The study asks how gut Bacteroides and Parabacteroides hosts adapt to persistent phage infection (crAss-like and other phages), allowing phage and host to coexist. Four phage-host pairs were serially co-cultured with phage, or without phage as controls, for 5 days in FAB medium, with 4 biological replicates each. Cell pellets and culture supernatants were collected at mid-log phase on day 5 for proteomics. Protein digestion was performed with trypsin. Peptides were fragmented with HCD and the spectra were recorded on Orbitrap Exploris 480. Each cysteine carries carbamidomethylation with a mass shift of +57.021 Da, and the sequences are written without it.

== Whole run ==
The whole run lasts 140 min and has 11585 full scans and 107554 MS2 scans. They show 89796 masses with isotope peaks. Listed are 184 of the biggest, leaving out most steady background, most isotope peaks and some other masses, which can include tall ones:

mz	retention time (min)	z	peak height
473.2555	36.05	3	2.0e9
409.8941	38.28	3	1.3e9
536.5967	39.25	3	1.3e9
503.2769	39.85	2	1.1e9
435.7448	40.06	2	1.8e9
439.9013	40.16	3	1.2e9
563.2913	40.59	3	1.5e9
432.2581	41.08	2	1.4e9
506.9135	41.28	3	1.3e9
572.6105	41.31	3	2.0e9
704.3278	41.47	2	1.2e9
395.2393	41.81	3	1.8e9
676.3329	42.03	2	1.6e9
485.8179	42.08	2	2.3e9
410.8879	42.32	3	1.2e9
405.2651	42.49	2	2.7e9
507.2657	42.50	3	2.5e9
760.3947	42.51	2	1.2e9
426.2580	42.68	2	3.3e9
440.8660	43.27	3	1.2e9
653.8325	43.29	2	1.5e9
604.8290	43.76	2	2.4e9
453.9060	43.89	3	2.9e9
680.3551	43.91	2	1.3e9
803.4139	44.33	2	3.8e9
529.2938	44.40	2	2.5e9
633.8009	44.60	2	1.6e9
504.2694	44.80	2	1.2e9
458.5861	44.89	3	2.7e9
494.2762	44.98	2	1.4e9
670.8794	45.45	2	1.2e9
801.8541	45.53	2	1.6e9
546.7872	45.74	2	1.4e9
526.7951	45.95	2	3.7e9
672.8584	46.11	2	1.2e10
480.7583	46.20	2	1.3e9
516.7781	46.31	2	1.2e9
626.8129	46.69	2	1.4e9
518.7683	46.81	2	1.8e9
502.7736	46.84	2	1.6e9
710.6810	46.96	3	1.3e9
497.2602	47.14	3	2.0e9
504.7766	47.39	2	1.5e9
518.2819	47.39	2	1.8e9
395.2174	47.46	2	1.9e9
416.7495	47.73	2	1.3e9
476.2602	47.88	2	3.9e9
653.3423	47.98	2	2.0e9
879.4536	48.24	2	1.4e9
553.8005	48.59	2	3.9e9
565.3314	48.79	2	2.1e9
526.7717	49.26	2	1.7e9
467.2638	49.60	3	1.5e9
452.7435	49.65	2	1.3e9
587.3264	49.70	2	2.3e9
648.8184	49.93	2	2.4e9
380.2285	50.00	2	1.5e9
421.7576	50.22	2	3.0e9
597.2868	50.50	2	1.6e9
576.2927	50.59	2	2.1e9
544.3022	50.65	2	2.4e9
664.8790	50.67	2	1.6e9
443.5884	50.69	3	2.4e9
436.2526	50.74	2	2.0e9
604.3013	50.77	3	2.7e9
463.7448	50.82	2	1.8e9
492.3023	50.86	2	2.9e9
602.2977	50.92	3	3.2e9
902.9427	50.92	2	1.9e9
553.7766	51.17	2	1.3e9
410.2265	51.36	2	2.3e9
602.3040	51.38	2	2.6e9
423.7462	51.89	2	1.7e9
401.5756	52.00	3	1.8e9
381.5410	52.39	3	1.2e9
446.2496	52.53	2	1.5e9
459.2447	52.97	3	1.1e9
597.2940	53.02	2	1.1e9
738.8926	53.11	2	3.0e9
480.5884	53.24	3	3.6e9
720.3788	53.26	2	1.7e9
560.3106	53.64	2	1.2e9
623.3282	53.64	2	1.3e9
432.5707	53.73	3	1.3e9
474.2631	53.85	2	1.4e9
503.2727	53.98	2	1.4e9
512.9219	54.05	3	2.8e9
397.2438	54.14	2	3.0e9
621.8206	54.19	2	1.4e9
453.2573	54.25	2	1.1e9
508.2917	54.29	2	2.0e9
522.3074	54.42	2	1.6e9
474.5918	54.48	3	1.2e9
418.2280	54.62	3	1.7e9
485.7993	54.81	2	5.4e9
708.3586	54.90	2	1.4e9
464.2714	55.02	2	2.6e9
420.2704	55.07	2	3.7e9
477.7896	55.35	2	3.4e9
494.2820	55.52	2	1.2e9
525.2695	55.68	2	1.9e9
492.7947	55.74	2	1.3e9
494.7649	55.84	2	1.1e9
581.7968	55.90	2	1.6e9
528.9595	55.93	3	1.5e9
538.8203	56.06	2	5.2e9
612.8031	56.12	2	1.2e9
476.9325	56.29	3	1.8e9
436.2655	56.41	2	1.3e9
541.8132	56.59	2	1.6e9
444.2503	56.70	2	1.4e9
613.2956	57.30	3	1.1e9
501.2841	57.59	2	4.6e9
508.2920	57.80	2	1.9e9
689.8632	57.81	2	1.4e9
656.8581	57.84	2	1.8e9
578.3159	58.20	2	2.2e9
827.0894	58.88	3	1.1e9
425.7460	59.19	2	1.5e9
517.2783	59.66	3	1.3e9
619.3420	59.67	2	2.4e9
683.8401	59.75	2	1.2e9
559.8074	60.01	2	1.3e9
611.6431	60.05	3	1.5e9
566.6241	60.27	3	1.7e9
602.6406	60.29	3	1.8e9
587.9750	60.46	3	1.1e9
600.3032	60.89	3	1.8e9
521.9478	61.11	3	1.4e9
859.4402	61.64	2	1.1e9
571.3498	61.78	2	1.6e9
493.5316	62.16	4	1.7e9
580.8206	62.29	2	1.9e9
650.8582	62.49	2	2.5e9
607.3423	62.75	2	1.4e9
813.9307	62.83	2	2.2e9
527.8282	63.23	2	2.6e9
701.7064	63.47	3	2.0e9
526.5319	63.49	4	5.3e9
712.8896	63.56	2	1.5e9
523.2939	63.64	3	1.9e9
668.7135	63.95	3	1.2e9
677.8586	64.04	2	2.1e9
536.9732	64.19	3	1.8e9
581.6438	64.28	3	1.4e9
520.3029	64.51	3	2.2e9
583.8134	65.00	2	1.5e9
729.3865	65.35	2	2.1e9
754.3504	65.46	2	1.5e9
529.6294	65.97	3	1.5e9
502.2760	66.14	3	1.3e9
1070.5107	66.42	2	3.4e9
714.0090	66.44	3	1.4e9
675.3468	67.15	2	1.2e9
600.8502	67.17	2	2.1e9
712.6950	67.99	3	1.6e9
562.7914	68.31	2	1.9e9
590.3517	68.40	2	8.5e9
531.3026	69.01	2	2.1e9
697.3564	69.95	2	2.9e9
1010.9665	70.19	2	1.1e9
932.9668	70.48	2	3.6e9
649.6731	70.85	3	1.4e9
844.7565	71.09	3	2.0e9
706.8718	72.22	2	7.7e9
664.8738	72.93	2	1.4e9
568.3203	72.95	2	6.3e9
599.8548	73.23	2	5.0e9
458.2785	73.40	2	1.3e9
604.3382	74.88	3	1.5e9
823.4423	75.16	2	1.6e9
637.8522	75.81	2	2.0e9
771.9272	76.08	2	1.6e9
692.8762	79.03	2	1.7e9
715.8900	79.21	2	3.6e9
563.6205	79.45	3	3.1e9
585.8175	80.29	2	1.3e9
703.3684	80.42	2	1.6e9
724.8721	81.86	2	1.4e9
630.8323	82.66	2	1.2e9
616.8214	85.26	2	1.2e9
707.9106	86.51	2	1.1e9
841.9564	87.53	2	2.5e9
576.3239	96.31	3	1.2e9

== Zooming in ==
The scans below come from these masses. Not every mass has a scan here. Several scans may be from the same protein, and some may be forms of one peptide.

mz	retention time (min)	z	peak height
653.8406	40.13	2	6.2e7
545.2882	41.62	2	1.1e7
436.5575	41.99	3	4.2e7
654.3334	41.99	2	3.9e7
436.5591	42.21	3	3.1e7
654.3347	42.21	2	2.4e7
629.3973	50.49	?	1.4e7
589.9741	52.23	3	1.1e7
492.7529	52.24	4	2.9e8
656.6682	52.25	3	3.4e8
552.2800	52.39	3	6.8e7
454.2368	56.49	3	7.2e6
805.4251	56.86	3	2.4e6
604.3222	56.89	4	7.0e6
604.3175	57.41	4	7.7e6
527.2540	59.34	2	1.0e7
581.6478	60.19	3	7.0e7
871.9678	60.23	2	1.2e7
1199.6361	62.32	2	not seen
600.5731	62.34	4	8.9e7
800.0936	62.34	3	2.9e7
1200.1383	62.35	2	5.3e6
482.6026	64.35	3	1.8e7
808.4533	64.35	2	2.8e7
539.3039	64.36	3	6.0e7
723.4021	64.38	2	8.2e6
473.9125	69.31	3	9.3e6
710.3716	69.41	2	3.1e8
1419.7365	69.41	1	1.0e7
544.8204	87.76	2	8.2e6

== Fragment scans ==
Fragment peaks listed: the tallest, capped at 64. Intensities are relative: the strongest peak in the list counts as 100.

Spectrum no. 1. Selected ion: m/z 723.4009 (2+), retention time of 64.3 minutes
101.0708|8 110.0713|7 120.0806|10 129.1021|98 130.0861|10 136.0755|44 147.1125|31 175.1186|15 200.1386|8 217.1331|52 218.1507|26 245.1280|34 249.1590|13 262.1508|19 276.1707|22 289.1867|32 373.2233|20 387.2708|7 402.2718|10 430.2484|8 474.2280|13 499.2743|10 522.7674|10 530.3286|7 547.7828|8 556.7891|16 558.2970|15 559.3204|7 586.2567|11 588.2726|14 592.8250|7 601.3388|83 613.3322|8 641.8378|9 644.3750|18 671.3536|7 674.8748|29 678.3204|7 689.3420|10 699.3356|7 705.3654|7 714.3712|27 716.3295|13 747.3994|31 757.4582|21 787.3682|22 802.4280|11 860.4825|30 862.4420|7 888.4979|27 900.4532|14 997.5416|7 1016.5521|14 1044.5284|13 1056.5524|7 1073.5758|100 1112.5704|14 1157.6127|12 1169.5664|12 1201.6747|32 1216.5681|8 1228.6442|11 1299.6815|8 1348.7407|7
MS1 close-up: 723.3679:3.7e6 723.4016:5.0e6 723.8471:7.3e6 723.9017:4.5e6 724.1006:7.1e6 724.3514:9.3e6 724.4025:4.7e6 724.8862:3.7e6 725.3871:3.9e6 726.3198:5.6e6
Shortlist:
1) PFKGQMLNQIAAK (prob. 99%)
From: Phosphoribosylaminoimidazole-succinocarboxamide synthase (purC, A0A139LFQ4, Bacteroides intestinalis)
Peak labels:
* 1073.5758 = y(10)
* 129.1021 = y(1)-H2O
* 601.3388 = y(11)++
* 217.1331 = a(2)
* 245.1280 = b(2)
* 1201.6747 = y(11)
* 289.1867 = y(3)
* 147.1125 = y(1)
* 674.8748 = y(12)++
* 888.4979 = y(8)
* 218.1507 = y(2)
* 276.1707 = internal FK
* 757.4582 = y(7)
* 373.2233 = b(3)
* 644.3750 = y(6)
* 558.2970 = b(5)
* 1016.5521 = y(9)
* 1044.5284 = b(9)
* 1157.6127 = b(10)
* 802.4280 = b(7)
* 1228.6442 = b(11)
* 130.0861 = y(1)-NH3
* 522.7674 = b(9)++
* 689.3420 = b(6)
* 120.0806 = immonium F
* 402.2718 = y(4)
* 641.8378 = b(12)-NH3++
* 1299.6815 = b(12)
* 430.2484 = b(4)
* 101.0708 = immonium Q
* 200.1386 = y(2)-H2O
* 1056.5524 = y(10)-NH3
* 592.8250 = y(11)-NH3++
* 1348.7407 = y(12)
* 530.3286 = y(5)

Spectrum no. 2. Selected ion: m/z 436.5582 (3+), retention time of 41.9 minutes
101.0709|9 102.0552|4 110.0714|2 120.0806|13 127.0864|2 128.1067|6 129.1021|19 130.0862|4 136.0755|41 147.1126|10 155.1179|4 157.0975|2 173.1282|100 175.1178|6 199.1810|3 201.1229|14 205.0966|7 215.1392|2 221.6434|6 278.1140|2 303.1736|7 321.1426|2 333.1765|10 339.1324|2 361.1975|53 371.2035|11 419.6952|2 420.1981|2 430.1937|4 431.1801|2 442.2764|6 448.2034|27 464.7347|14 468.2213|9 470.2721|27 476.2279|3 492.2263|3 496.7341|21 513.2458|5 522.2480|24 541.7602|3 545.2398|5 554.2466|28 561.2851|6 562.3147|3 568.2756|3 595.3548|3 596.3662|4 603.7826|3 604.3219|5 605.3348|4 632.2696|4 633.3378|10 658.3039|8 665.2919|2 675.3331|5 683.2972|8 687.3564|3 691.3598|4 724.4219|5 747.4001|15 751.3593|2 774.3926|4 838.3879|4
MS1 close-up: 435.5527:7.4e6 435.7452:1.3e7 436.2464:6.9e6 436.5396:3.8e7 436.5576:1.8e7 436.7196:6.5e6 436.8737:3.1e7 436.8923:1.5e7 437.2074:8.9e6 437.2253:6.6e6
Shortlist:
1) VRDVYNIN(+0.98)GEK (prob. 99%)
From: Phosphoribosylaminoimidazole-succinocarboxamide synthase (purC, A0A139LFQ4, Bacteroides intestinalis)
Peak labels:
* 136.0755 = immonium Y
* 448.2034 = y(4)
* 470.2721 = b(4)
* 129.1021 = y(1)-H2O
* 120.0806 = b(2)-NH3++
* 371.2035 = b(3)
* 147.1126 = y(1)
* 633.3378 = b(5)
* 333.1765 = y(3)
* 658.3039 = y(6)-NH3
* 561.2851 = y(5)
* 442.2764 = a(4)
* 675.3331 = y(6)
* 838.3879 = y(7)
* 130.0862 = y(1)-NH3
* 430.1937 = y(4)-H2O
* 102.0552 = immonium E
* 431.1801 = y(4)-NH3
* 420.1981 = y(7)++ isotope
* 419.6952 = y(7)++

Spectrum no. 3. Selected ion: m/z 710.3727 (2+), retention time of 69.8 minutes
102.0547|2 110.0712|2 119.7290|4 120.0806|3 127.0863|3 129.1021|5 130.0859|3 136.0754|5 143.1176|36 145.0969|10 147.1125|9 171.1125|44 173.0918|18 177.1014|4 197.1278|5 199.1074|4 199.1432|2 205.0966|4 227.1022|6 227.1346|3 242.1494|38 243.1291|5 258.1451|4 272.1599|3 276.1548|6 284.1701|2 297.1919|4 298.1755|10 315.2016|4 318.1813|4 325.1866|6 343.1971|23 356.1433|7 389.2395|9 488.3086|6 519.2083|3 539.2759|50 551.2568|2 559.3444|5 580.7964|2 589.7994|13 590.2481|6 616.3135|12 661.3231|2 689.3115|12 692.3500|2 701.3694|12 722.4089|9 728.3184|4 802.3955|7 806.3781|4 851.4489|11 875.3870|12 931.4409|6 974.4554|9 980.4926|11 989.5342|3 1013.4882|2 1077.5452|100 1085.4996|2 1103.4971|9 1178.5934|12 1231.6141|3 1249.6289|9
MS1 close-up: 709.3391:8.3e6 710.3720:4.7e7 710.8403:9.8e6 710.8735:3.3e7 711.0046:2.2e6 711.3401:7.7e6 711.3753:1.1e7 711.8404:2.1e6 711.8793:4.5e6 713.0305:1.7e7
Shortlist:
1) GLATPEEYAVLEK (prob. 99%)
From: Phosphoribosylaminoimidazole-succinocarboxamide synthase (purC, A0A139LFQ4, Bacteroides intestinalis)
Peak labels:
* 1077.5452 = y(9)
* 539.2759 = y(9)++
* 171.1125 = b(2)
* 242.1494 = b(3)
* 143.1176 = a(2)
* 343.1971 = b(4)
* 173.0918 = internal AT
* 589.7994 = y(10)++
* 1178.5934 = y(10)
* 689.3115 = internal PEEYAV
* 616.3135 = y(11)-H2O++
* 701.3694 = precursor-H2O++
* 980.4926 = y(8)
* 851.4489 = y(7)
* 145.0969 = internal AT-CO
* 147.1125 = y(1)
* 389.2395 = y(3)
* 722.4089 = y(6)
* 1249.6289 = y(11)
* 356.1433 = internal PEE
* 325.1866 = b(4)-H2O
* 227.1022 = internal PE
* 488.3086 = y(4)
* 590.2481 = internal PEEYA
* 276.1548 = y(2)
* 129.1021 = y(1)-H2O
* 559.3444 = y(5)
* 136.0754 = immonium Y
* 199.1074 = internal TP
* 315.2016 = a(4)
* 258.1451 = y(2)-H2O
* 519.2083 = internal PEEY
* 130.0859 = y(1)-NH3
* 1231.6141 = y(11)-H2O
* 102.0547 = immonium E
* 1013.4882 = b(10)-H2O
* 580.7964 = y(10)-H2O++
Probably co-isolated: GFIEVFDEEAHK, charge 2, m/z 710.84; its peaks: b(2) 205.0966, y(2) 284.1701, b(3) 318.1813, y(6) 728.3184, y(7) 875.3870, y(8) 974.4554, y(9) 1103.4971

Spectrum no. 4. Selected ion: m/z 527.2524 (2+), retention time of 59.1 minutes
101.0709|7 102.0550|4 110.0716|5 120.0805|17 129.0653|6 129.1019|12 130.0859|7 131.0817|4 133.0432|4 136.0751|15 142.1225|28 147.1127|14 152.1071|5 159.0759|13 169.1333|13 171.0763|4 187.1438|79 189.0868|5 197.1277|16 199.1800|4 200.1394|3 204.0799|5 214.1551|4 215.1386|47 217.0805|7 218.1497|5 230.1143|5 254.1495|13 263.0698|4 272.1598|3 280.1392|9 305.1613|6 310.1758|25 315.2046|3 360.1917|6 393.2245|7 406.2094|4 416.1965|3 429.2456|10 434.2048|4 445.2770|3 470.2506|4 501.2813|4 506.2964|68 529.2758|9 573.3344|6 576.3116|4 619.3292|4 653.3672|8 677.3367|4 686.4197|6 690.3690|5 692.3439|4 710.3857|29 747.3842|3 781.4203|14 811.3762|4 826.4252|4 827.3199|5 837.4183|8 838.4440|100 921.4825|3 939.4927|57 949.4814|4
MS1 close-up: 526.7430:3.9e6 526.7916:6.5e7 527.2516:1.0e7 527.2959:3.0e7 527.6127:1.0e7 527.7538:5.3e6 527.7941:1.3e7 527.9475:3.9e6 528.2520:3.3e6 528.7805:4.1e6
Shortlist:
1) TDFNFPGQK (prob. 90%)
From: Phosphoribosylaminoimidazole-succinocarboxamide synthase (purC, A0A139LFQ4, Bacteroides intestinalis)
Peak labels:
* 120.0805 = immonium F
* 147.1127 = y(1)
* 129.1019 = y(1)-H2O
* 429.2456 = y(4)
* 837.4183 = y(7)
* 101.0709 = immonium Q
* 217.0805 = b(2)
* 130.0859 = y(1)-NH3
* 189.0868 = a(2)
* 690.3690 = y(6)
* 576.3116 = y(5)
Probably co-isolated: ITGAGFPVYK, charge 2, m/z 526.79; its peaks: b(2) 215.1386, b(3) 272.1598, y(2) 310.1758, y(4) 506.2964, y(5) 653.3672, y(6) 710.3857, y(7) 781.4203, y(8) 838.4440, y(9) 939.4927

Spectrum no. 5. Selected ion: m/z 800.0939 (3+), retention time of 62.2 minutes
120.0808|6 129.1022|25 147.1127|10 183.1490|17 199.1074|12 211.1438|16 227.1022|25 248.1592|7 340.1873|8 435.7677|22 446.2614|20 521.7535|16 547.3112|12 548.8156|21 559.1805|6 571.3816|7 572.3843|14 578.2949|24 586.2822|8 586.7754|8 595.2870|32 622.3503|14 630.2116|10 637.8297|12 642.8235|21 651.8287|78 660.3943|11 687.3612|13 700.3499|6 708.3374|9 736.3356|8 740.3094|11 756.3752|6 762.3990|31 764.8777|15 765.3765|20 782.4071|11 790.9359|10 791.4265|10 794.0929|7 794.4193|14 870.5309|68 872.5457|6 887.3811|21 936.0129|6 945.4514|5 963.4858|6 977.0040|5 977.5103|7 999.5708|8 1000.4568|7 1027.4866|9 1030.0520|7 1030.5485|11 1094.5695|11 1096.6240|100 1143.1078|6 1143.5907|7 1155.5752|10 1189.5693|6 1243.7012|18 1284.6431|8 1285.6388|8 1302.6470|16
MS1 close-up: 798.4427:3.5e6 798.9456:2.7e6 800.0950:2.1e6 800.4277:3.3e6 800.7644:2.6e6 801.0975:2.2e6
Shortlist:
1) LPEGMKENQKFPEPIITPTTK (prob. 99%)
From: Phosphoribosylaminoimidazole-succinocarboxamide synthase (purC, A0A139LFQ4, Bacteroides intestinalis)
Peak labels:
* 1096.6240 = y(10)
* 651.8287 = b(11)++
* 870.5309 = y(8)
* 762.3990 = y(20)+++
* 227.1022 = internal PE
* 129.1022 = y(1)-H2O
* 578.2949 = b(10)++
* 435.7677 = y(8)++
* 642.8235 = b(11)-H2O++
* 548.8156 = y(10)++
* 446.2614 = y(4)
* 765.3765 = b(13)++ isotope
* 1243.7012 = y(11)
* 183.1490 = a(2)
* 211.1438 = b(2)
* 1302.6470 = b(11)
* 764.8777 = b(13)++
* 622.3503 = y(11)++
* 794.4193 = precursor-NH3+++
* 547.3112 = y(5)
* 199.1074 = internal TP
* 660.3943 = y(6)
* 1094.5695 = y(19)++
* 1030.5485 = y(18)++ isotope
* 1155.5752 = b(10)
* 147.1127 = y(1)
* 1027.4866 = b(9)
* 999.5708 = y(9)
* 1285.6388 = b(11)-NH3
* 340.1873 = b(3)
* 1284.6431 = b(11)-H2O
* 794.0929 = precursor-H2O+++
* 977.5103 = b(17)++ isotope
* 1030.0520 = y(18)++
* 248.1592 = y(2)
* 120.0808 = immonium F
* 1143.1078 = y(20)++
* 700.3499 = b(12)++
* 936.0129 = y(16)++
* 977.0040 = b(17)++

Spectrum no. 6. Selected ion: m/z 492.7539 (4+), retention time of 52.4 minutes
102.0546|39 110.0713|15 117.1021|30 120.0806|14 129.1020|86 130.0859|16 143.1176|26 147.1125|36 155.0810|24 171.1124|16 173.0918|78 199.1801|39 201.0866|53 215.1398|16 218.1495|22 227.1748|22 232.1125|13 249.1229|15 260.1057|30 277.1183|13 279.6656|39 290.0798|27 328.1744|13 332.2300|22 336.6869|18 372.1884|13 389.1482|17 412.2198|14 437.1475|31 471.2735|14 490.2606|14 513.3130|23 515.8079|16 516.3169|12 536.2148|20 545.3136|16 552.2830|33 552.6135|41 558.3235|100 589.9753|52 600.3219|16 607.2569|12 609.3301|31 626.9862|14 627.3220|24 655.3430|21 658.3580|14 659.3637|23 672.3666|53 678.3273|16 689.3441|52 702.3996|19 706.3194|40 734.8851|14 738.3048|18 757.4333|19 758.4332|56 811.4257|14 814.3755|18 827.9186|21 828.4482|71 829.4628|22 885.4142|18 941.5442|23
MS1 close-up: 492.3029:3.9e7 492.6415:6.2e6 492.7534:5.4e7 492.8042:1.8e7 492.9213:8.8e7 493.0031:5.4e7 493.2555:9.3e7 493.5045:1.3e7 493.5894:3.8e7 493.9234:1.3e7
Shortlist:
1) AEIGEHDADISKEEILAK (prob. 90%)
From: Phosphoribosylaminoimidazole-succinocarboxamide synthase (purC, A0A139LFQ4, Bacteroides intestinalis)
Peak labels:
* 129.1020 = y(1)-H2O
* 173.0918 = a(2)
* 201.0866 = b(2)
* 589.9753 = y(16)+++
* 552.6135 = y(15)+++ isotope
* 102.0546 = immonium E
* 147.1125 = y(1)
* 552.2830 = y(15)+++
* 218.1495 = y(2)
* 827.9186 = y(15)++
* 702.3996 = y(6)
* 130.0859 = y(1)-NH3
* 515.8079 = y(9)++
* 110.0713 = immonium H
* 734.8851 = y(13)++
* 490.2606 = y(13)+++
Probably co-isolated: VCEFLGVNPEGKK, charge 3, m/z 492.92; its peaks: b(2) 260.1057, y(3) 332.2300, b(3) 389.1482, b(4) 536.2148, y(5) 558.3235, y(6) 672.3666, b(6) 706.3194, y(9) 941.5442

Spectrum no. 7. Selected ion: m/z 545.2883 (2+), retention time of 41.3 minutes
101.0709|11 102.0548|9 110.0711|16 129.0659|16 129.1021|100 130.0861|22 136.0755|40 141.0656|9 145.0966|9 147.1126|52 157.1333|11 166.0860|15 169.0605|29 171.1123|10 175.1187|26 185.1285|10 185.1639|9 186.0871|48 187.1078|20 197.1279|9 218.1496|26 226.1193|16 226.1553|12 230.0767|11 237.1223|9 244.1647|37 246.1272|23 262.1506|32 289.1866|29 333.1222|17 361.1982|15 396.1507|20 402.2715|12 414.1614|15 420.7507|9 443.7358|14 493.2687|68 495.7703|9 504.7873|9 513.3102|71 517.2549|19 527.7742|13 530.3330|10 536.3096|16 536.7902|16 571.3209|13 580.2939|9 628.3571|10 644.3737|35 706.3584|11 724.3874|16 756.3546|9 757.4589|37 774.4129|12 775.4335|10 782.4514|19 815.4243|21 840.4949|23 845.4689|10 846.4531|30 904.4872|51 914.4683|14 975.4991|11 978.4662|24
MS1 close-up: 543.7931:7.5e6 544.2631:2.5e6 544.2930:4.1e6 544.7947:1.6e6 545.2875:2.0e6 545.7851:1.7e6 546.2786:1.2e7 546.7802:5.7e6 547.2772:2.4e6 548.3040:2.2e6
Against scan 1, the neutral mass is about 356.23 Da lighter. Recurring here: scan 1's y(1), y(2), y(3), y(4), y(5), y(6) and y(7). Shifted by that mass: that scan's b(6) to 333.1222 (b(3) here).
Shortlist:
1) GQM(+15.99)LNQIAAK (prob. 99%)
From: Phosphoribosylaminoimidazole-succinocarboxamide synthase (purC, A0A139LFQ4, Bacteroides intestinalis)
Peak labels:
* 129.1021 = y(1)-H2O
* 147.1126 = y(1)
* 904.4872 = y(8)
* 186.0871 = b(2)
* 757.4589 = y(7)
* 644.3737 = y(6)
* 289.1866 = y(3)
* 169.0605 = b(2)-NH3
* 218.1496 = y(2)
* 840.4949 = y(8)-CH4SO
* 130.0861 = y(1)-NH3
* 333.1222 = b(3)
* 402.2715 = y(4)
* 101.0709 = immonium Q
* 530.3330 = y(5)

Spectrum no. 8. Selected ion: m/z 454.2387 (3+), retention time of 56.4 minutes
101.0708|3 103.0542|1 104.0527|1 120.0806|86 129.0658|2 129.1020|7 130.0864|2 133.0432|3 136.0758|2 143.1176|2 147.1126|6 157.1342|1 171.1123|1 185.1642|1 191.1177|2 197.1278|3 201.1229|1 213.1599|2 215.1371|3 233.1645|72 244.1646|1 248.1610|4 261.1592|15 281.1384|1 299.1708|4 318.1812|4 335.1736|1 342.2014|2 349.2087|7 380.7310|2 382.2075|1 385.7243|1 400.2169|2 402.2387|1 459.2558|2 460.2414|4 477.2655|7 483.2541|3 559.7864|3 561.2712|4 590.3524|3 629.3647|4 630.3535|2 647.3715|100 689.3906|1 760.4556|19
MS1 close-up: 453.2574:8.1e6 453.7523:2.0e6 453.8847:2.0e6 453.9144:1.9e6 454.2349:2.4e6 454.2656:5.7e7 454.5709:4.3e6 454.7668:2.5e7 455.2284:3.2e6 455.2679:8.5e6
Shortlist:
1) EICGVKLPEGMK (prob. 90%)
From: Phosphoribosylaminoimidazole-succinocarboxamide synthase (purC, A0A139LFQ4, Bacteroides intestinalis)
Peak labels:
* 129.1020 = y(1)-H2O
* 147.1126 = y(1)
* 561.2712 = y(5)
* 133.0432 = immonium C(cam)
* 559.7864 = y(10)++
* 215.1371 = a(2)
* 130.0864 = y(1)-NH3
* 335.1736 = y(3)
* 104.0527 = immonium M
* 281.1384 = y(5)++
Probably co-isolated: FLGIQTTK, charge 2, m/z 454.27; its peaks: y(2) 248.1610, b(2) 261.1592, b(3) 318.1812, y(3) 349.2087, y(4) 477.2655, y(5) 590.3524, y(6) 647.3715, y(7) 760.4556

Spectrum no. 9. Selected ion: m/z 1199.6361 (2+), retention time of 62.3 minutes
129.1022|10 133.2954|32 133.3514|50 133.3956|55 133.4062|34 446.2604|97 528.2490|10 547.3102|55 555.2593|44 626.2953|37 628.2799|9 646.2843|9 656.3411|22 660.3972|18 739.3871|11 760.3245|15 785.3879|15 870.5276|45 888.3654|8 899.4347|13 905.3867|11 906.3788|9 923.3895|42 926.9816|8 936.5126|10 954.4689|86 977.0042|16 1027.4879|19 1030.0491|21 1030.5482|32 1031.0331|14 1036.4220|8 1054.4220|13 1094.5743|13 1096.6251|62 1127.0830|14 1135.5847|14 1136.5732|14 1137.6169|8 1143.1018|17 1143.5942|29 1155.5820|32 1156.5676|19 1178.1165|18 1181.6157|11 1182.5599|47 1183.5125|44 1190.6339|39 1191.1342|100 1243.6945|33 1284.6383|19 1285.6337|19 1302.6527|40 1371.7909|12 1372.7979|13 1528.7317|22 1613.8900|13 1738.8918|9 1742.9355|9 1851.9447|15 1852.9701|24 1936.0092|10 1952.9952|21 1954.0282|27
Same neutral mass as scan 5, at another charge and at about the same time. Recurring here: that scan's y(5), y(6), y(8), y(10), y(11), y(18)++, y(19)++ and y(20)++.
Shortlist:
1) LPEGMKENQKFPEPIITPTTK (prob. 99%)
From: Phosphoribosylaminoimidazole-succinocarboxamide synthase (purC, A0A139LFQ4, Bacteroides intestinalis)
Peak labels:
* 1191.1342 = precursor-NH3++
* 446.2604 = y(4)
* 1096.6251 = y(10)
* 547.3102 = y(5)
* 870.5276 = y(8)
* 1302.6527 = b(11)
* 1190.6339 = precursor-H2O++
* 1243.6945 = y(11)
* 1155.5820 = b(10)
* 1030.5482 = y(18)++ isotope
* 1143.5942 = y(20)++ isotope
* 1528.7317 = b(13)
* 656.3411 = b(6)
* 1030.0491 = y(18)++
* 1952.9952 = b(17)
* 1027.4879 = b(9)
* 1285.6337 = b(11)-NH3
* 1284.6383 = b(11)-H2O
* 660.3972 = y(6)
* 1143.1018 = y(20)++
* 977.0042 = b(17)++
* 1851.9447 = b(16)
* 785.3879 = b(7)
* 1613.8900 = y(14)
* 1094.5743 = y(19)++
* 1372.7979 = y(12) isotope
* 899.4347 = b(8)
* 1371.7909 = y(12)
* 129.1022 = y(1)-H2O
* 1936.0092 = b(17)-NH3
* 528.2490 = b(5)
* 1738.8918 = b(15)
* 1742.9355 = y(15)

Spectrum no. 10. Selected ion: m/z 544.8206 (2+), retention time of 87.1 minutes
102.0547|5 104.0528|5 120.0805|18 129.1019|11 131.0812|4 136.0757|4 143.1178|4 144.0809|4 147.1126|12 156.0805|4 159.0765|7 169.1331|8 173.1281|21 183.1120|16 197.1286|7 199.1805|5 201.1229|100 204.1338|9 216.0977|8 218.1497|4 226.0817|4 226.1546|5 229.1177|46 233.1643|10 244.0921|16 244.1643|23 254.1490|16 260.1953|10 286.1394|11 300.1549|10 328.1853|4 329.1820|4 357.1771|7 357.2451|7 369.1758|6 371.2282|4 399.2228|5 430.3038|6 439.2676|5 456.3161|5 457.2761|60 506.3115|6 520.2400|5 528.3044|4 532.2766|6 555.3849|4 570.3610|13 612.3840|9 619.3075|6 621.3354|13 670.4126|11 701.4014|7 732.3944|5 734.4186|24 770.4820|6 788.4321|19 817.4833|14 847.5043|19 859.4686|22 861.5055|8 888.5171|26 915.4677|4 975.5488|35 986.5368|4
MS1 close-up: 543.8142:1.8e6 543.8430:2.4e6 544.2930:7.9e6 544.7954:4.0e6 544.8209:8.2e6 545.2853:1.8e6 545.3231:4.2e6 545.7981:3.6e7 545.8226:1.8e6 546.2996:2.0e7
Shortlist:
1) ISAFDVVLPK (prob. 99%)
From: Phosphoribosylaminoimidazole-succinocarboxamide synthase (purC, A0A139LFQ4, Bacteroides intestinalis)
Peak labels:
* 201.1229 = b(2)
* 975.5488 = y(9)
* 888.5171 = y(8)
* 244.1643 = y(2)
* 173.1281 = a(2)
* 120.0805 = immonium F
* 254.1490 = b(3)-H2O
* 183.1120 = b(2)-H2O
* 817.4833 = y(7)
* 147.1126 = y(1)
* 129.1019 = y(1)-H2O
* 670.4126 = y(6)
* 357.2451 = y(3)
* 226.1546 = y(2)-H2O
* 732.3944 = b(7)
* 456.3161 = y(4)
* 555.3849 = y(5)
Probably co-isolated: DLASMIPGVGK, charge 2, m/z 544.29; its peaks: y(2) 204.1338, b(2) 229.1177, b(3) 300.1549, y(5) 457.2761, y(6) 570.3610, y(7) 701.4014, y(8) 788.4321, y(9) 859.4686

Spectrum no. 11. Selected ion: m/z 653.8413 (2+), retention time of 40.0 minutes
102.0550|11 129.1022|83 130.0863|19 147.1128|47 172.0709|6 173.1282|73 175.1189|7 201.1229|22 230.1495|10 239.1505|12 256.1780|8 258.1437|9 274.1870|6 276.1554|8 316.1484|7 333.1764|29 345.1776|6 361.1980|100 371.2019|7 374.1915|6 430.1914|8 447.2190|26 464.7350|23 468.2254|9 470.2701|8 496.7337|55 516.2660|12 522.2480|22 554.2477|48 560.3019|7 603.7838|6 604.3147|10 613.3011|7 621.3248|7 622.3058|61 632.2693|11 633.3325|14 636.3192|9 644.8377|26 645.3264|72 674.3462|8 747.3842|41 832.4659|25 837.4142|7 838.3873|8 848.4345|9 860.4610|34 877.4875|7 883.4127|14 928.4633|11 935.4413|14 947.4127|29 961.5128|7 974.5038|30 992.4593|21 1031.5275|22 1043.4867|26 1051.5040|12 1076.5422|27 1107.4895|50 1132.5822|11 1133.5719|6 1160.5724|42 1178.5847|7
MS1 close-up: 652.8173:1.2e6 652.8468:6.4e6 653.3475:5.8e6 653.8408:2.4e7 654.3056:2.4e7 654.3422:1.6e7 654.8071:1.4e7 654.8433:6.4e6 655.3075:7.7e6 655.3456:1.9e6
Relative to scan 2, the neutral mass is about 0.98 Da lighter. Shared peaks include that scan's b(3), b(4), b(5), y(1) and y(3). Shifted by that mass: that scan's y(4) to 447.2190, y(5) to 560.3019, y(6) to 674.3462, y(7) to 837.4142.
Shortlist:
1) VRDVYNINGEK (prob. 99%)
From: Phosphoribosylaminoimidazole-succinocarboxamide synthase (purC, A0A139LFQ4, Bacteroides intestinalis)
Peak labels:
* 129.1022 = y(1)-H2O
* 645.3264 = precursor-NH3++
* 147.1128 = y(1)
* 1160.5724 = b(10)
* 747.3842 = b(6)
* 860.4610 = b(7)
* 974.5038 = b(8)
* 333.1764 = y(3)
* 447.2190 = y(4)
* 644.8377 = precursor-H2O++
* 832.4659 = a(7)
* 1031.5275 = b(9)
* 130.0863 = y(1)-NH3
* 633.3325 = b(5)
* 1051.5040 = y(9)
* 516.2660 = b(9)++
* 239.1505 = b(2)-NH3
* 102.0550 = immonium E
* 604.3147 = y(10)++
* 258.1437 = y(2)-H2O
* 256.1780 = b(2)
* 276.1554 = y(2)
* 470.2701 = b(4)
* 674.3462 = y(6)
* 430.1914 = y(4)-NH3
* 371.2019 = b(3)
* 560.3019 = y(5)
* 837.4142 = y(7)
* 316.1484 = y(3)-NH3
* 374.1915 = b(6)++

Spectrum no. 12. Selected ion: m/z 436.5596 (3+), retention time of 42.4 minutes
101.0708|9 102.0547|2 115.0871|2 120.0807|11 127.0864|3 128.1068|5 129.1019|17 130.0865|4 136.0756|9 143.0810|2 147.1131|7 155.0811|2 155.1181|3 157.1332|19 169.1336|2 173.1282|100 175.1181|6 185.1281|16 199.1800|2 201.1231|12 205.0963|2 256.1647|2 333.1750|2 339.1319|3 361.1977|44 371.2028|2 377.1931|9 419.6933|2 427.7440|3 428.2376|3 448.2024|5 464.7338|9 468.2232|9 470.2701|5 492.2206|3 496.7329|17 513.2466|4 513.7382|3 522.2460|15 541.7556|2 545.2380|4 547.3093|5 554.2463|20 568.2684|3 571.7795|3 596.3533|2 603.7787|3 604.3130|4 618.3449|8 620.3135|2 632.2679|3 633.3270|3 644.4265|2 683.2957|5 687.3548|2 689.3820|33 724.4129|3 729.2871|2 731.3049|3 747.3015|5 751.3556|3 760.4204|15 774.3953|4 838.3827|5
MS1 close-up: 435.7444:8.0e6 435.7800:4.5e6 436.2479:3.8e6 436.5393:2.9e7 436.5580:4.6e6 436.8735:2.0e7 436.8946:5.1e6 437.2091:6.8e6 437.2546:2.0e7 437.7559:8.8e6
Same precursor as scan 2 and at about the same time. The peaks in common include that scan's b(3), b(4), b(5), y(1), y(3), y(4), y(7) and y(7)++.
Shortlist:
1) VRDVYNIN(+0.98)GEK (prob. 70%)
From: Phosphoribosylaminoimidazole-succinocarboxamide synthase (purC, A0A139LFQ4, Bacteroides intestinalis), if the peptide is right
Peak labels:
* 129.1019 = y(1)-H2O
* 120.0807 = b(2)-NH3++
* 136.0756 = immonium Y
* 147.1131 = y(1)
* 470.2701 = b(4)
* 448.2024 = y(4)
* 838.3827 = y(7)
* 130.0865 = y(1)-NH3
* 633.3270 = b(5)
* 371.2028 = b(3)
* 333.1750 = y(3)
* 102.0547 = immonium E
* 419.6933 = y(7)++

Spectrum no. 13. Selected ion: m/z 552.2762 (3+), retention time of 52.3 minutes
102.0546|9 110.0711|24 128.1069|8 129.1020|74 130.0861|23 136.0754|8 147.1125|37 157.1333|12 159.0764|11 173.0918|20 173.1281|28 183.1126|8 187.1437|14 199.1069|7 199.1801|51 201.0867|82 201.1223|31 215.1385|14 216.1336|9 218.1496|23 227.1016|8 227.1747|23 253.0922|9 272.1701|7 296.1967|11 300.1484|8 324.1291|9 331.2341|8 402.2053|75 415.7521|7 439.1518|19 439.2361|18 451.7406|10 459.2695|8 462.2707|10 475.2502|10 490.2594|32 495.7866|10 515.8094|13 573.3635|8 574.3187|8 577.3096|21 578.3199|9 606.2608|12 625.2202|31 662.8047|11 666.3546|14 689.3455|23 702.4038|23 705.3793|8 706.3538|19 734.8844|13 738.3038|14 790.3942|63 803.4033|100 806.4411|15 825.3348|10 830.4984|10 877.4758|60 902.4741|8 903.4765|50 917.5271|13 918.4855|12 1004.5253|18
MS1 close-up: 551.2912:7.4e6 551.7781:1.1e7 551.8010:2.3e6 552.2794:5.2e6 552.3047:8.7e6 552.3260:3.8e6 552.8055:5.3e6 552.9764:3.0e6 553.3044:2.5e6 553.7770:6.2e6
Relative to scan 6, the neutral mass is about 313.18 Da lighter. Shared peaks include scan 6's y(1), y(2), y(6), y(9)++, y(13)++ and y(13)+++.
Shortlist:
1) GEHDADISKEEILAK (prob. 99%)
From: Phosphoribosylaminoimidazole-succinocarboxamide synthase (purC, A0A139LFQ4, Bacteroides intestinalis)
Peak labels:
* 129.1020 = y(1)-H2O
* 790.3942 = y(14)-H2O++
* 147.1125 = y(1)
* 490.2594 = y(13)+++
* 201.1223 = y(2)-NH3
* 625.2202 = b(6)
* 110.0711 = immonium H
* 702.4038 = y(6)
* 130.0861 = y(1)-NH3
* 218.1496 = y(2)
* 439.1518 = b(4)
* 738.3038 = b(7)
* 666.3546 = y(12)++
* 734.8844 = y(13)++
* 515.8094 = y(9)++
* 917.5271 = y(8)
* 606.2608 = b(11)++
* 159.0764 = a(2)
* 662.8047 = b(12)++
* 830.4984 = y(7)
* 825.3348 = b(8)
* 324.1291 = b(3)
* 102.0546 = immonium E
* 573.3635 = y(5)
* 459.2695 = y(8)++
* 331.2341 = y(3)
* 415.7521 = y(7)++

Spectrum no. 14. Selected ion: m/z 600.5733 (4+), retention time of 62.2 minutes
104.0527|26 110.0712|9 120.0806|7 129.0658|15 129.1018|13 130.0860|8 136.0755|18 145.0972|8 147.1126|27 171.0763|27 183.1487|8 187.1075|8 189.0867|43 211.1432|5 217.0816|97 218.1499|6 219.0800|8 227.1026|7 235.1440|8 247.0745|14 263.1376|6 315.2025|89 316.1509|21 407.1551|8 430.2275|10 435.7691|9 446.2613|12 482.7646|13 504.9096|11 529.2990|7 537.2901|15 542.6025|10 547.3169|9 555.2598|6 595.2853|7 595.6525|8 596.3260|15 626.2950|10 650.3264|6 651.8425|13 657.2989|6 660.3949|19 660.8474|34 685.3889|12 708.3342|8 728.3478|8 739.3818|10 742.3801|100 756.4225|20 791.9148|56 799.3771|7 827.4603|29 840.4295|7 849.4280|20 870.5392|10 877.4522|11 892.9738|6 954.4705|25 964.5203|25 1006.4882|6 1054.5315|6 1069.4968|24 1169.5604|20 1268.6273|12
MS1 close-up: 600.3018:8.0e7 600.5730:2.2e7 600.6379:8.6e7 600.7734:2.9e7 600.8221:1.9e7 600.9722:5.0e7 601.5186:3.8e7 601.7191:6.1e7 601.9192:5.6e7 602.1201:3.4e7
Shortlist:
1) LPEGMKENQKFPEPIITPTTK at M+1 (prob. 85%)
From: Phosphoribosylaminoimidazole-succinocarboxamide synthase (purC, A0A139LFQ4, Bacteroides intestinalis)
Peak labels:
* 147.1126 = y(1)
* 104.0527 = immonium M
* 660.3949 = y(6)
* 129.1018 = y(1)-H2O
* 446.2613 = y(4)
* 542.6025 = b(14)+++
* 870.5392 = y(8)
* 435.7691 = y(8)++
* 547.3169 = y(5)
* 130.0860 = y(1)-NH3
* 183.1487 = a(2)
* 120.0806 = immonium F
* 529.2990 = y(5)-H2O
* 211.1432 = b(2)

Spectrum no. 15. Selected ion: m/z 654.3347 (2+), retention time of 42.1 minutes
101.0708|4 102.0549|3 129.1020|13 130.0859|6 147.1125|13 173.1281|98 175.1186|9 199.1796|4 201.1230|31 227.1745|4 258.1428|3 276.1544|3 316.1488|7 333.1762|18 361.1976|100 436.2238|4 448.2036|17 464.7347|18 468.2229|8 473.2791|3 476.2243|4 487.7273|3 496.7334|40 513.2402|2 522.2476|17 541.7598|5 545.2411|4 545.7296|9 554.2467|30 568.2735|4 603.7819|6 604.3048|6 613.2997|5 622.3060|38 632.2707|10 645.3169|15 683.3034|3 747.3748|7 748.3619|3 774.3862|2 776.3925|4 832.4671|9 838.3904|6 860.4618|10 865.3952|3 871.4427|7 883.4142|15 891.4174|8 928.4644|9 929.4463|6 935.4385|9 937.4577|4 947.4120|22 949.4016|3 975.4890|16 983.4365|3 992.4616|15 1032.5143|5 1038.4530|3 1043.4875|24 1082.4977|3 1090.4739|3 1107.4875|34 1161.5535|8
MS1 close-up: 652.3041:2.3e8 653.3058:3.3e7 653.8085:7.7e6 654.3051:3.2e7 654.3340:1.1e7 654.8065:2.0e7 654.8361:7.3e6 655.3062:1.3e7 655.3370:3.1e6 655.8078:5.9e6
Same neutral mass as scan 2, in a different charge state and at about the same time. Shared peaks include that scan's y(1), y(3), y(4) and y(7).
Shortlist:
1) VRDVYNIN(+0.98)GEK (prob. 99%)
From: Phosphoribosylaminoimidazole-succinocarboxamide synthase (purC, A0A139LFQ4, Bacteroides intestinalis)
Peak labels:
* 333.1762 = y(3)
* 448.2036 = y(4)
* 975.4890 = b(8)
* 147.1125 = y(1)
* 129.1020 = y(1)-H2O
* 860.4618 = b(7)
* 832.4671 = a(7)
* 1161.5535 = b(10)
* 316.1488 = y(3)-NH3
* 747.3748 = b(6)
* 130.0859 = y(1)-NH3
* 838.3904 = y(7)
* 1032.5143 = b(9)
* 937.4577 = y(8)
* 258.1428 = y(2)-H2O
* 276.1544 = y(2)
* 102.0549 = immonium E

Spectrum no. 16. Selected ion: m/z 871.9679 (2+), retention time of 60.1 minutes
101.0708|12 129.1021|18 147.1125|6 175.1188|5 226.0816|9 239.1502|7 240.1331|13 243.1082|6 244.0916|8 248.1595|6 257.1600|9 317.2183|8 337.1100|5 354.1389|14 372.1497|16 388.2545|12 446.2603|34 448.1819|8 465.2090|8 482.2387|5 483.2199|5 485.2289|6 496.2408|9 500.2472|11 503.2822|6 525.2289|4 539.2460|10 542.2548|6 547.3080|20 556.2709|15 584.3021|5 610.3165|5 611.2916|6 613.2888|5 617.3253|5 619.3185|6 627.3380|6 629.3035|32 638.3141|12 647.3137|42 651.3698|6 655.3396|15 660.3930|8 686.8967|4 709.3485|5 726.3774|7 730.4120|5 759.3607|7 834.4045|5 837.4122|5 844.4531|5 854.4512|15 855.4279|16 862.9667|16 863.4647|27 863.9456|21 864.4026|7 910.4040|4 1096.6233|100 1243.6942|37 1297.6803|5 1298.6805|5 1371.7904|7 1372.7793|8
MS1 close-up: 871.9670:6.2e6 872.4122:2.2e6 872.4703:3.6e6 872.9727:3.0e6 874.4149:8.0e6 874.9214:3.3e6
Against scan 9, the neutral mass is about 655.34 Da lighter. Recurring here: that scan's y(4), y(5), y(6), y(10), y(11) and y(12). Moved by the same mass: scan 9's b(8) to 244.0916 (b(2) here), b(9) to 372.1497 (b(3) here), b(10) to 500.2472 (b(4) here), b(11) to 647.3137 (b(5) here), b(17) to 1297.6803 (b(11) here).
Shortlist:
1) ENQKFPEPIITPTTK (prob. 99%)
From: Phosphoribosylaminoimidazole-succinocarboxamide synthase (purC, A0A139LFQ4, Bacteroides intestinalis)
Peak labels:
* 1096.6233 = y(10)
* 647.3137 = b(5)
* 1243.6942 = y(11)
* 446.2603 = y(4)
* 629.3035 = b(5)-H2O
* 863.4647 = precursor-NH3++
* 547.3080 = y(5)
* 129.1021 = y(1)-H2O
* 862.9667 = precursor-H2O++
* 372.1497 = b(3)
* 354.1389 = b(3)-H2O
* 101.0708 = immonium Q
* 500.2472 = b(4)
* 226.0816 = b(2)-H2O
* 257.1600 = internal QK
* 660.3930 = y(6)
* 244.0916 = b(2)
* 1371.7904 = y(12)
* 243.1082 = internal NQ
* 651.3698 = internal PEPIIT
* 248.1595 = y(2)
* 619.3185 = a(5)
* 147.1125 = y(1)
* 482.2387 = b(4)-H2O
* 1298.6805 = b(11) isotope
* 483.2199 = b(4)-NH3
* 1297.6803 = b(11)

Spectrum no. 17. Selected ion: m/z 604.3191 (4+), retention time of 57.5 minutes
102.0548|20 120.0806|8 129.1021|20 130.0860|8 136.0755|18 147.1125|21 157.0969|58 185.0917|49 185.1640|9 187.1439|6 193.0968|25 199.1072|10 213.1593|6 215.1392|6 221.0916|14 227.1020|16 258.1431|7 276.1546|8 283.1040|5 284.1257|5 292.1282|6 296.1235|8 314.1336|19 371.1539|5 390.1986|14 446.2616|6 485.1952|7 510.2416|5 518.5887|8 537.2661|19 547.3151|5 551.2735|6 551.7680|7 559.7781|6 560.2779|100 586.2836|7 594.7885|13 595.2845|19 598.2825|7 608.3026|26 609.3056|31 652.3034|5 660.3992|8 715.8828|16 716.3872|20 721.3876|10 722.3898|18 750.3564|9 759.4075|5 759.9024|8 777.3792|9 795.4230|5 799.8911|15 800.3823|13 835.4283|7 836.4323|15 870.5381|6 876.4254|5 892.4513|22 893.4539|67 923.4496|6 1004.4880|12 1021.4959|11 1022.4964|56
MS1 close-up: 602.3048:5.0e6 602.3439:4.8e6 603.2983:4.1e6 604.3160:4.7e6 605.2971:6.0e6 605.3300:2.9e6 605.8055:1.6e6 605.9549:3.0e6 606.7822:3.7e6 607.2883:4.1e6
Relative to scan 5, the neutral mass is about 15.99 Da heavier. Shared peaks include that scan's y(1), y(4), y(5), y(6) and y(8). Shifted by that mass, divided by the ion's charge: that scan's b(10)++ to 586.2836.
Shortlist:
1) LPEGM(+15.99)KENQKFPEPIITPTTK (prob. 90%)
From: Phosphoribosylaminoimidazole-succinocarboxamide synthase (purC, A0A139LFQ4, Bacteroides intestinalis)
Peak labels:
* 147.1125 = y(1)
* 102.0548 = immonium E
* 129.1021 = y(1)-H2O
* 660.3992 = y(6)
* 120.0806 = immonium F
* 130.0860 = y(1)-NH3
* 586.2836 = b(10)++
* 446.2616 = y(4)
* 870.5381 = y(8)
* 547.3151 = y(5)

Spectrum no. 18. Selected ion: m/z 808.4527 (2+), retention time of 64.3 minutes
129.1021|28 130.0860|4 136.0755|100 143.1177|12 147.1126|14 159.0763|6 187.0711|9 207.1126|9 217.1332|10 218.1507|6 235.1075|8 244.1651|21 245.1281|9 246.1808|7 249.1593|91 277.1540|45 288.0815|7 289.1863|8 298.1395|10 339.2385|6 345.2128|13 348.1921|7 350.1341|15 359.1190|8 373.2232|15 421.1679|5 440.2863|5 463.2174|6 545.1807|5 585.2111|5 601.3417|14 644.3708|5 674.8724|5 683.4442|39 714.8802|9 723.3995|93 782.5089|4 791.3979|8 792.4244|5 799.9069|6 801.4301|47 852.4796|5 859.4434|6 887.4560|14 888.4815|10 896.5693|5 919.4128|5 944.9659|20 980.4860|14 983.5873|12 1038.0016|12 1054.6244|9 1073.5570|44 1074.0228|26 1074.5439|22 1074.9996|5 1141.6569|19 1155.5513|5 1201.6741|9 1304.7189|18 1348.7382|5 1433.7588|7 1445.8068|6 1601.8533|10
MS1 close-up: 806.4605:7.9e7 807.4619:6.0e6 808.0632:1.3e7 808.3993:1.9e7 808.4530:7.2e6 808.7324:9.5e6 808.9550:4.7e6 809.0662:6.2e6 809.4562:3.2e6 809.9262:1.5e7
Against scan 1, this peptide measures about 170.10 Da heavier. The two peak together, so the shorter may have broken off the longer in the ion source. Recurring here: that scan's y(3), y(6), y(8), y(10), y(11), y(11)++, y(12) and y(12)++. Shifted by that mass: that scan's b(6) to 859.4434 (b(8) here).
Shortlist:
1) GIPFKGQMLNQIAAK (prob. 99%)
From: Phosphoribosylaminoimidazole-succinocarboxamide synthase (purC, A0A139LFQ4, Bacteroides intestinalis)
Peak labels:
* 723.3995 = y(13)++
* 1073.5570 = y(10)
* 129.1021 = y(1)-H2O
* 373.2232 = internal PFK
* 147.1126 = y(1)
* 601.3417 = y(11)++
* 143.1177 = a(2)
* 888.4815 = y(8)
* 714.8802 = y(13)-NH3++
* 1201.6741 = y(11)
* 289.1863 = y(3)
* 218.1507 = y(2)
* 859.4434 = b(8)
* 1445.8068 = y(13)
* 674.8724 = y(12)++
* 1348.7382 = y(12)
* 644.3708 = y(6)
* 130.0860 = y(1)-NH3

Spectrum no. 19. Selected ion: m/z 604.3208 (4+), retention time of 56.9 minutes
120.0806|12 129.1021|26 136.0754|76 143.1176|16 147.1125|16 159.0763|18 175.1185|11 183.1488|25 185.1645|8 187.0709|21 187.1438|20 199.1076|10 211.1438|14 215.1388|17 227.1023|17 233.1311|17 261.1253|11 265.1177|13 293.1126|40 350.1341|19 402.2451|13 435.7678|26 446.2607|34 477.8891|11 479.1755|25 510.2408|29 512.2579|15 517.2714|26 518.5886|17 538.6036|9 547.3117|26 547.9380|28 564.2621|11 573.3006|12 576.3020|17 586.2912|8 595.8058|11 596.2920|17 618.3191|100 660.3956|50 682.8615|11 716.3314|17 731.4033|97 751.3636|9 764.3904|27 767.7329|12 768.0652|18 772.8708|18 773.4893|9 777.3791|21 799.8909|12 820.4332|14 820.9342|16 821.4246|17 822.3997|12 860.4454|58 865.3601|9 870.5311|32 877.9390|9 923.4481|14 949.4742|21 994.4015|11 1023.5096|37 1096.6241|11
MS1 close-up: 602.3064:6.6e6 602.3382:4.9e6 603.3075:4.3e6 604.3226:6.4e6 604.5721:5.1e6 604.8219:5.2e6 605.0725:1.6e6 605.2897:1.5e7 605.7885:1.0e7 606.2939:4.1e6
Same precursor as scan 17. Shared peaks include scan 17's b(10)++, y(1), y(4), y(5), y(6) and y(8).
Shortlist:
1) LPEGM(+15.99)KENQKFPEPIITPTTK (prob. 99%)
From: Phosphoribosylaminoimidazole-succinocarboxamide synthase (purC, A0A139LFQ4, Bacteroides intestinalis)
Peak labels:
* 660.3956 = y(6)
* 446.2607 = y(4)
* 870.5311 = y(8)
* 547.9380 = b(14)+++
* 435.7678 = y(8)++
* 547.3117 = y(5)
* 129.1021 = y(1)-H2O
* 183.1488 = a(2)
* 768.0652 = y(20)+++ isotope
* 772.8708 = b(13)++
* 147.1125 = y(1)
* 211.1438 = b(2)
* 120.0806 = immonium F
* 767.7329 = y(20)+++
* 1096.6241 = y(10)
* 877.9390 = b(15)++
* 773.4893 = y(7)
* 586.2912 = b(10)++
Probably co-isolated: GEYEITDLNR, charge 2, m/z 605.29; its peaks: y(1) 175.1185, b(2) 187.0709, b(3) 350.1341, y(3) 402.2451, b(4) 479.1755, y(4) 517.2714, y(5) 618.3191, y(6) 731.4033, y(7) 860.4454, y(8) 1023.5096

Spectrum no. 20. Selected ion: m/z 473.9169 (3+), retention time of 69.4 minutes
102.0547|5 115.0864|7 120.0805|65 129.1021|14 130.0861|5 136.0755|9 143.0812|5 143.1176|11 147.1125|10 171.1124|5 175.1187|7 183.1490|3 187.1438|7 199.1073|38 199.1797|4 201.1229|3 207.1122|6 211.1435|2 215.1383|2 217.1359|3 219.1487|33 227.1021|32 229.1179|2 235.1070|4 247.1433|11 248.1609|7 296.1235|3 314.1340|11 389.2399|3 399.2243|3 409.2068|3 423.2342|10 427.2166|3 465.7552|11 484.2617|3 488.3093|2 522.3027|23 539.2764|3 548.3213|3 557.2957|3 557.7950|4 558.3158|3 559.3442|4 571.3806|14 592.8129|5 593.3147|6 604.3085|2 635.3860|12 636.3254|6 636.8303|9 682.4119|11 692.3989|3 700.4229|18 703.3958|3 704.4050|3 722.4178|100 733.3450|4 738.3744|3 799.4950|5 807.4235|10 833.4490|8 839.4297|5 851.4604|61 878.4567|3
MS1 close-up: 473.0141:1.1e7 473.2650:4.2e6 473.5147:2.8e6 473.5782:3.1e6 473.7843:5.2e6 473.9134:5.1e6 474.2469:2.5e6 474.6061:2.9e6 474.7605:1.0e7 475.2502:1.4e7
Same neutral mass as scan 3, in a different charge state and at about the same time. The peaks in common include scan 3's b(2), y(1), y(3), y(4), y(5), y(6), y(7) and y(9)++.
Shortlist:
1) GLATPEEYAVLEK (prob. 99%)
From: Phosphoribosylaminoimidazole-succinocarboxamide synthase (purC, A0A139LFQ4, Bacteroides intestinalis)
Peak labels:
* 722.4178 = y(6)
* 851.4604 = y(7)
* 129.1021 = y(1)-H2O
* 143.1176 = a(2)
* 147.1125 = y(1)
* 136.0755 = immonium Y
* 833.4490 = y(7)-H2O
* 102.0547 = immonium E
* 171.1124 = b(2)
* 130.0861 = y(1)-NH3
* 559.3442 = y(5)
* 539.2764 = y(9)++
* 704.4050 = y(6)-H2O
* 389.2399 = y(3)
* 488.3093 = y(4)

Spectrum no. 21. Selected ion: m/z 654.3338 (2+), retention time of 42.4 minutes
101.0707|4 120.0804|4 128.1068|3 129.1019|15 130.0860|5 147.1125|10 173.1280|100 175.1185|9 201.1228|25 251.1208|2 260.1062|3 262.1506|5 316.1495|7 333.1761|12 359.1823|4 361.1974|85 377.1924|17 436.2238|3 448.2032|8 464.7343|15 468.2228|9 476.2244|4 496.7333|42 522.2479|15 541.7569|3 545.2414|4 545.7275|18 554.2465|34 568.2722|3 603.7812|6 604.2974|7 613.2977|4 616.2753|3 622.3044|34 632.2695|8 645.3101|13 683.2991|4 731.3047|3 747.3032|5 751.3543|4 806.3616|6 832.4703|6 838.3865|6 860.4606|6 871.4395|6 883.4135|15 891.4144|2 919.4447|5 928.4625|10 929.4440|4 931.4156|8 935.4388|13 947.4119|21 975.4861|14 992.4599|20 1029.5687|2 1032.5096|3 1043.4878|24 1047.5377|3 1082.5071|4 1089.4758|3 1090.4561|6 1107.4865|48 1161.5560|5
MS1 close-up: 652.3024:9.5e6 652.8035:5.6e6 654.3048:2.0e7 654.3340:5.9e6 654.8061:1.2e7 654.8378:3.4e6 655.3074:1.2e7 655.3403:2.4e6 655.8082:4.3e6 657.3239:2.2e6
The same neutral mass as scan 2, at another charge and at about the same time. The peaks in common include scan 2's y(1), y(3), y(4) and y(7).
Shortlist:
1) VRDVYNIN(+0.98)GEK (prob. 75%)
From: Phosphoribosylaminoimidazole-succinocarboxamide synthase (purC, A0A139LFQ4, Bacteroides intestinalis), if the peptide is right
Peak labels:
* 129.1019 = y(1)-H2O
* 975.4861 = b(8)
* 333.1761 = y(3)
* 147.1125 = y(1)
* 448.2032 = y(4)
* 316.1495 = y(3)-NH3
* 838.3865 = y(7)
* 860.4606 = b(7)
* 832.4703 = a(7)
* 919.4447 = y(8)-H2O
* 1161.5560 = b(10)
* 130.0860 = y(1)-NH3
* 1032.5096 = b(9)

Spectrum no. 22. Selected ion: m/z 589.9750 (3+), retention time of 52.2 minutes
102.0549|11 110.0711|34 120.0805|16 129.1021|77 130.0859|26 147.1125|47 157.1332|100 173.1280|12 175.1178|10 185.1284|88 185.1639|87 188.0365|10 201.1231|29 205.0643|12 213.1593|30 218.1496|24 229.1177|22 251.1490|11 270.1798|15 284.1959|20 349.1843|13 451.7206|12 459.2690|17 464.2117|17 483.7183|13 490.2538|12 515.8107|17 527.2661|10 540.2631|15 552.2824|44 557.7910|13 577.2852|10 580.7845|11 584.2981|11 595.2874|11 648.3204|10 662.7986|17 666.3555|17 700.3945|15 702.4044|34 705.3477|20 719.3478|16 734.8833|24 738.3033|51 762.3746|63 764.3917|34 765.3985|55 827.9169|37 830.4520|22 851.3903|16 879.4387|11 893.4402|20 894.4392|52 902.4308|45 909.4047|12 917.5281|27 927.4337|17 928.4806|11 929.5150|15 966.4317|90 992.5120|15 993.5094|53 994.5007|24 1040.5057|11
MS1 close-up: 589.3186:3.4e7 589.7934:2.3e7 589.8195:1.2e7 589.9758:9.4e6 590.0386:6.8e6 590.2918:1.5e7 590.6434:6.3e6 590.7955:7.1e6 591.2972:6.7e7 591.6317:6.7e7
Against scan 13, this peptide measures about 113.10 Da heavier. Recurring here: scan 13's y(1), y(2), y(6), y(8), y(8)++, y(9)++, y(12)++ and y(13)++. Moved by the same mass, divided by the ion's charge: that scan's b(6) to 738.3033 (b(7) here), b(7) to 851.3903 (b(8) here), b(11)++ to 662.7986 (b(12)++ here), b(12)++ to 719.3478 (b(13)++ here).
Shortlist:
1) IGEHDADISKEEILAK (prob. 99%)
From: Phosphoribosylaminoimidazole-succinocarboxamide synthase (purC, A0A139LFQ4, Bacteroides intestinalis)
Peak labels:
* 129.1021 = y(1)-H2O
* 738.3033 = b(7)
* 147.1125 = y(1)
* 552.2824 = y(15)+++
* 827.9169 = y(15)++
* 110.0711 = immonium H
* 702.4044 = y(6)
* 201.1231 = y(2)-NH3
* 917.5281 = y(8)
* 130.0859 = y(1)-NH3
* 734.8833 = y(13)++
* 218.1496 = y(2)
* 666.3555 = y(12)++
* 662.7986 = b(12)++
* 515.8107 = y(9)++
* 459.2690 = y(8)++
* 851.3903 = b(8)
* 719.3478 = b(13)++
* 102.0549 = immonium E
* 584.2981 = precursor-NH3+++

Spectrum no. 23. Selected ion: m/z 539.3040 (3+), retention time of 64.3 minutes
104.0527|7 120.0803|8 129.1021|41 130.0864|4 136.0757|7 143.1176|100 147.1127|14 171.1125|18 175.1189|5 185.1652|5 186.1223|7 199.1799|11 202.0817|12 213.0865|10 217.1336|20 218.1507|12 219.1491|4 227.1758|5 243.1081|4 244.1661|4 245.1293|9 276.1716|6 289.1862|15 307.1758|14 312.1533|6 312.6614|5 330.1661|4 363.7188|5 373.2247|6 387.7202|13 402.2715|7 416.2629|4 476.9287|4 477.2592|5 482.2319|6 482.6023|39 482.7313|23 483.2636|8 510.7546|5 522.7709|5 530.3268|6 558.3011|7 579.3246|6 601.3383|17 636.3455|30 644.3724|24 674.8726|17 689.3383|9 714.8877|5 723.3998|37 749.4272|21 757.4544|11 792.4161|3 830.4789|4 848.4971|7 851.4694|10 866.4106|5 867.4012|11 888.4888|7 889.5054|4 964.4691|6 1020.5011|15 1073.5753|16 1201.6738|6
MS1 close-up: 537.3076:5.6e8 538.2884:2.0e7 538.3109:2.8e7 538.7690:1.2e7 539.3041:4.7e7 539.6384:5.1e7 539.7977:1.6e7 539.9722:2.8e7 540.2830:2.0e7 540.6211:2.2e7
Same neutral mass as scan 18, at another charge and at about the same time. Shared peaks include that scan's y(3), y(6), y(8), y(10), y(11), y(11)++, y(12)++ and y(13)++.
Shortlist:
1) GIPFKGQMLNQIAAK (prob. 99%)
From: Phosphoribosylaminoimidazole-succinocarboxamide synthase (purC, A0A139LFQ4, Bacteroides intestinalis)
Peak labels:
* 143.1176 = a(2)
* 129.1021 = y(1)-H2O
* 482.6023 = y(13)+++
* 723.3998 = y(13)++
* 644.3724 = y(6)
* 217.1336 = internal PF-CO
* 171.1125 = b(2)
* 674.8726 = y(12)++
* 601.3383 = y(11)++
* 1073.5753 = y(10)
* 289.1862 = y(3)
* 147.1127 = y(1)
* 218.1507 = y(2)
* 757.4544 = y(7)
* 689.3383 = internal PFKGQM
* 245.1293 = internal PF
* 120.0803 = immonium F
* 104.0527 = immonium M
* 186.1223 = internal KG
* 888.4888 = y(8)
* 402.2715 = y(4)
* 558.3011 = internal PFKGQ
* 276.1716 = internal FK
* 530.3268 = y(5)
* 1201.6738 = y(11)
* 373.2247 = internal PFK
* 714.8877 = y(13)-NH3++
* 130.0864 = y(1)-NH3
* 243.1081 = internal NQ
Probably co-isolated: ETVLGYIQR, charge 2, m/z 539.80; its peaks: y(1) 175.1189, b(3) 330.1661, y(3) 416.2629, y(4) 579.3246, y(5) 636.3455, y(6) 749.4272, y(7) 848.4971

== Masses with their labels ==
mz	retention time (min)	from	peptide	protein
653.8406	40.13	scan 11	VRDVYNINGEK	purC
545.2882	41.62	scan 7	GQM(+15.99)LNQIAAK	purC
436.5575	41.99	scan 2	VRDVYNIN(+0.98)GEK	purC
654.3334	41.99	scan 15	VRDVYNIN(+0.98)GEK	purC
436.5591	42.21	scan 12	VRDVYNIN(+0.98)GEK (uncertain)	purC, if the peptide is right
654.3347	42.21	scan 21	VRDVYNIN(+0.98)GEK (uncertain)	purC, if the peptide is right
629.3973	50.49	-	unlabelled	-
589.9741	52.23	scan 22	IGEHDADISKEEILAK	purC
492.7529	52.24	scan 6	AEIGEHDADISKEEILAK	purC
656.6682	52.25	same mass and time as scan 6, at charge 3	AEIGEHDADISKEEILAK	purC
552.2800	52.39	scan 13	GEHDADISKEEILAK	purC
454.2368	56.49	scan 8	EICGVKLPEGMK	purC
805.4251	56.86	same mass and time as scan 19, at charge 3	LPEGM(+15.99)KENQKFPEPIITPTTK	purC
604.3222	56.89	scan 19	LPEGM(+15.99)KENQKFPEPIITPTTK	purC
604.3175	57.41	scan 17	LPEGM(+15.99)KENQKFPEPIITPTTK	purC
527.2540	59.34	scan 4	TDFNFPGQK	purC
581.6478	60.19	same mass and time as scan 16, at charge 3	ENQKFPEPIITPTTK	purC
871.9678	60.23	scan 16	ENQKFPEPIITPTTK	purC
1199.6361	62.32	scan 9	LPEGMKENQKFPEPIITPTTK	purC
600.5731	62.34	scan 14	LPEGMKENQKFPEPIITPTTK at M+1	purC
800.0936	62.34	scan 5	LPEGMKENQKFPEPIITPTTK	purC
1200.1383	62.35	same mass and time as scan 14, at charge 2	LPEGMKENQKFPEPIITPTTK at M+1	purC
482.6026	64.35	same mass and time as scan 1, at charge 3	PFKGQMLNQIAAK	purC
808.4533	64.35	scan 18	GIPFKGQMLNQIAAK	purC
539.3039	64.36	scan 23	GIPFKGQMLNQIAAK	purC
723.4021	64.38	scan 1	PFKGQMLNQIAAK	purC
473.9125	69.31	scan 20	GLATPEEYAVLEK	purC
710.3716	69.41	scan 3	GLATPEEYAVLEK	purC
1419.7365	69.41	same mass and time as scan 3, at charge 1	GLATPEEYAVLEK	purC
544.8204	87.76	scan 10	ISAFDVVLPK	purC

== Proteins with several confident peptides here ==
- Scans 1, 2, 3, 4, 5, 6, 7, 8, 9, 10, 11, 13, 14, 15, 16, 17, 18, 19, 20, 22 and 23: 13 peptides of Phosphoribosylaminoimidazole-succinocarboxamide synthase (purC, A0A139LFQ4, Bacteroides intestinalis). These scans cover residues 22-30, 37-47, 56-80 and 134-191 of its 329 residues. Scans 12 and 21 may belong here too.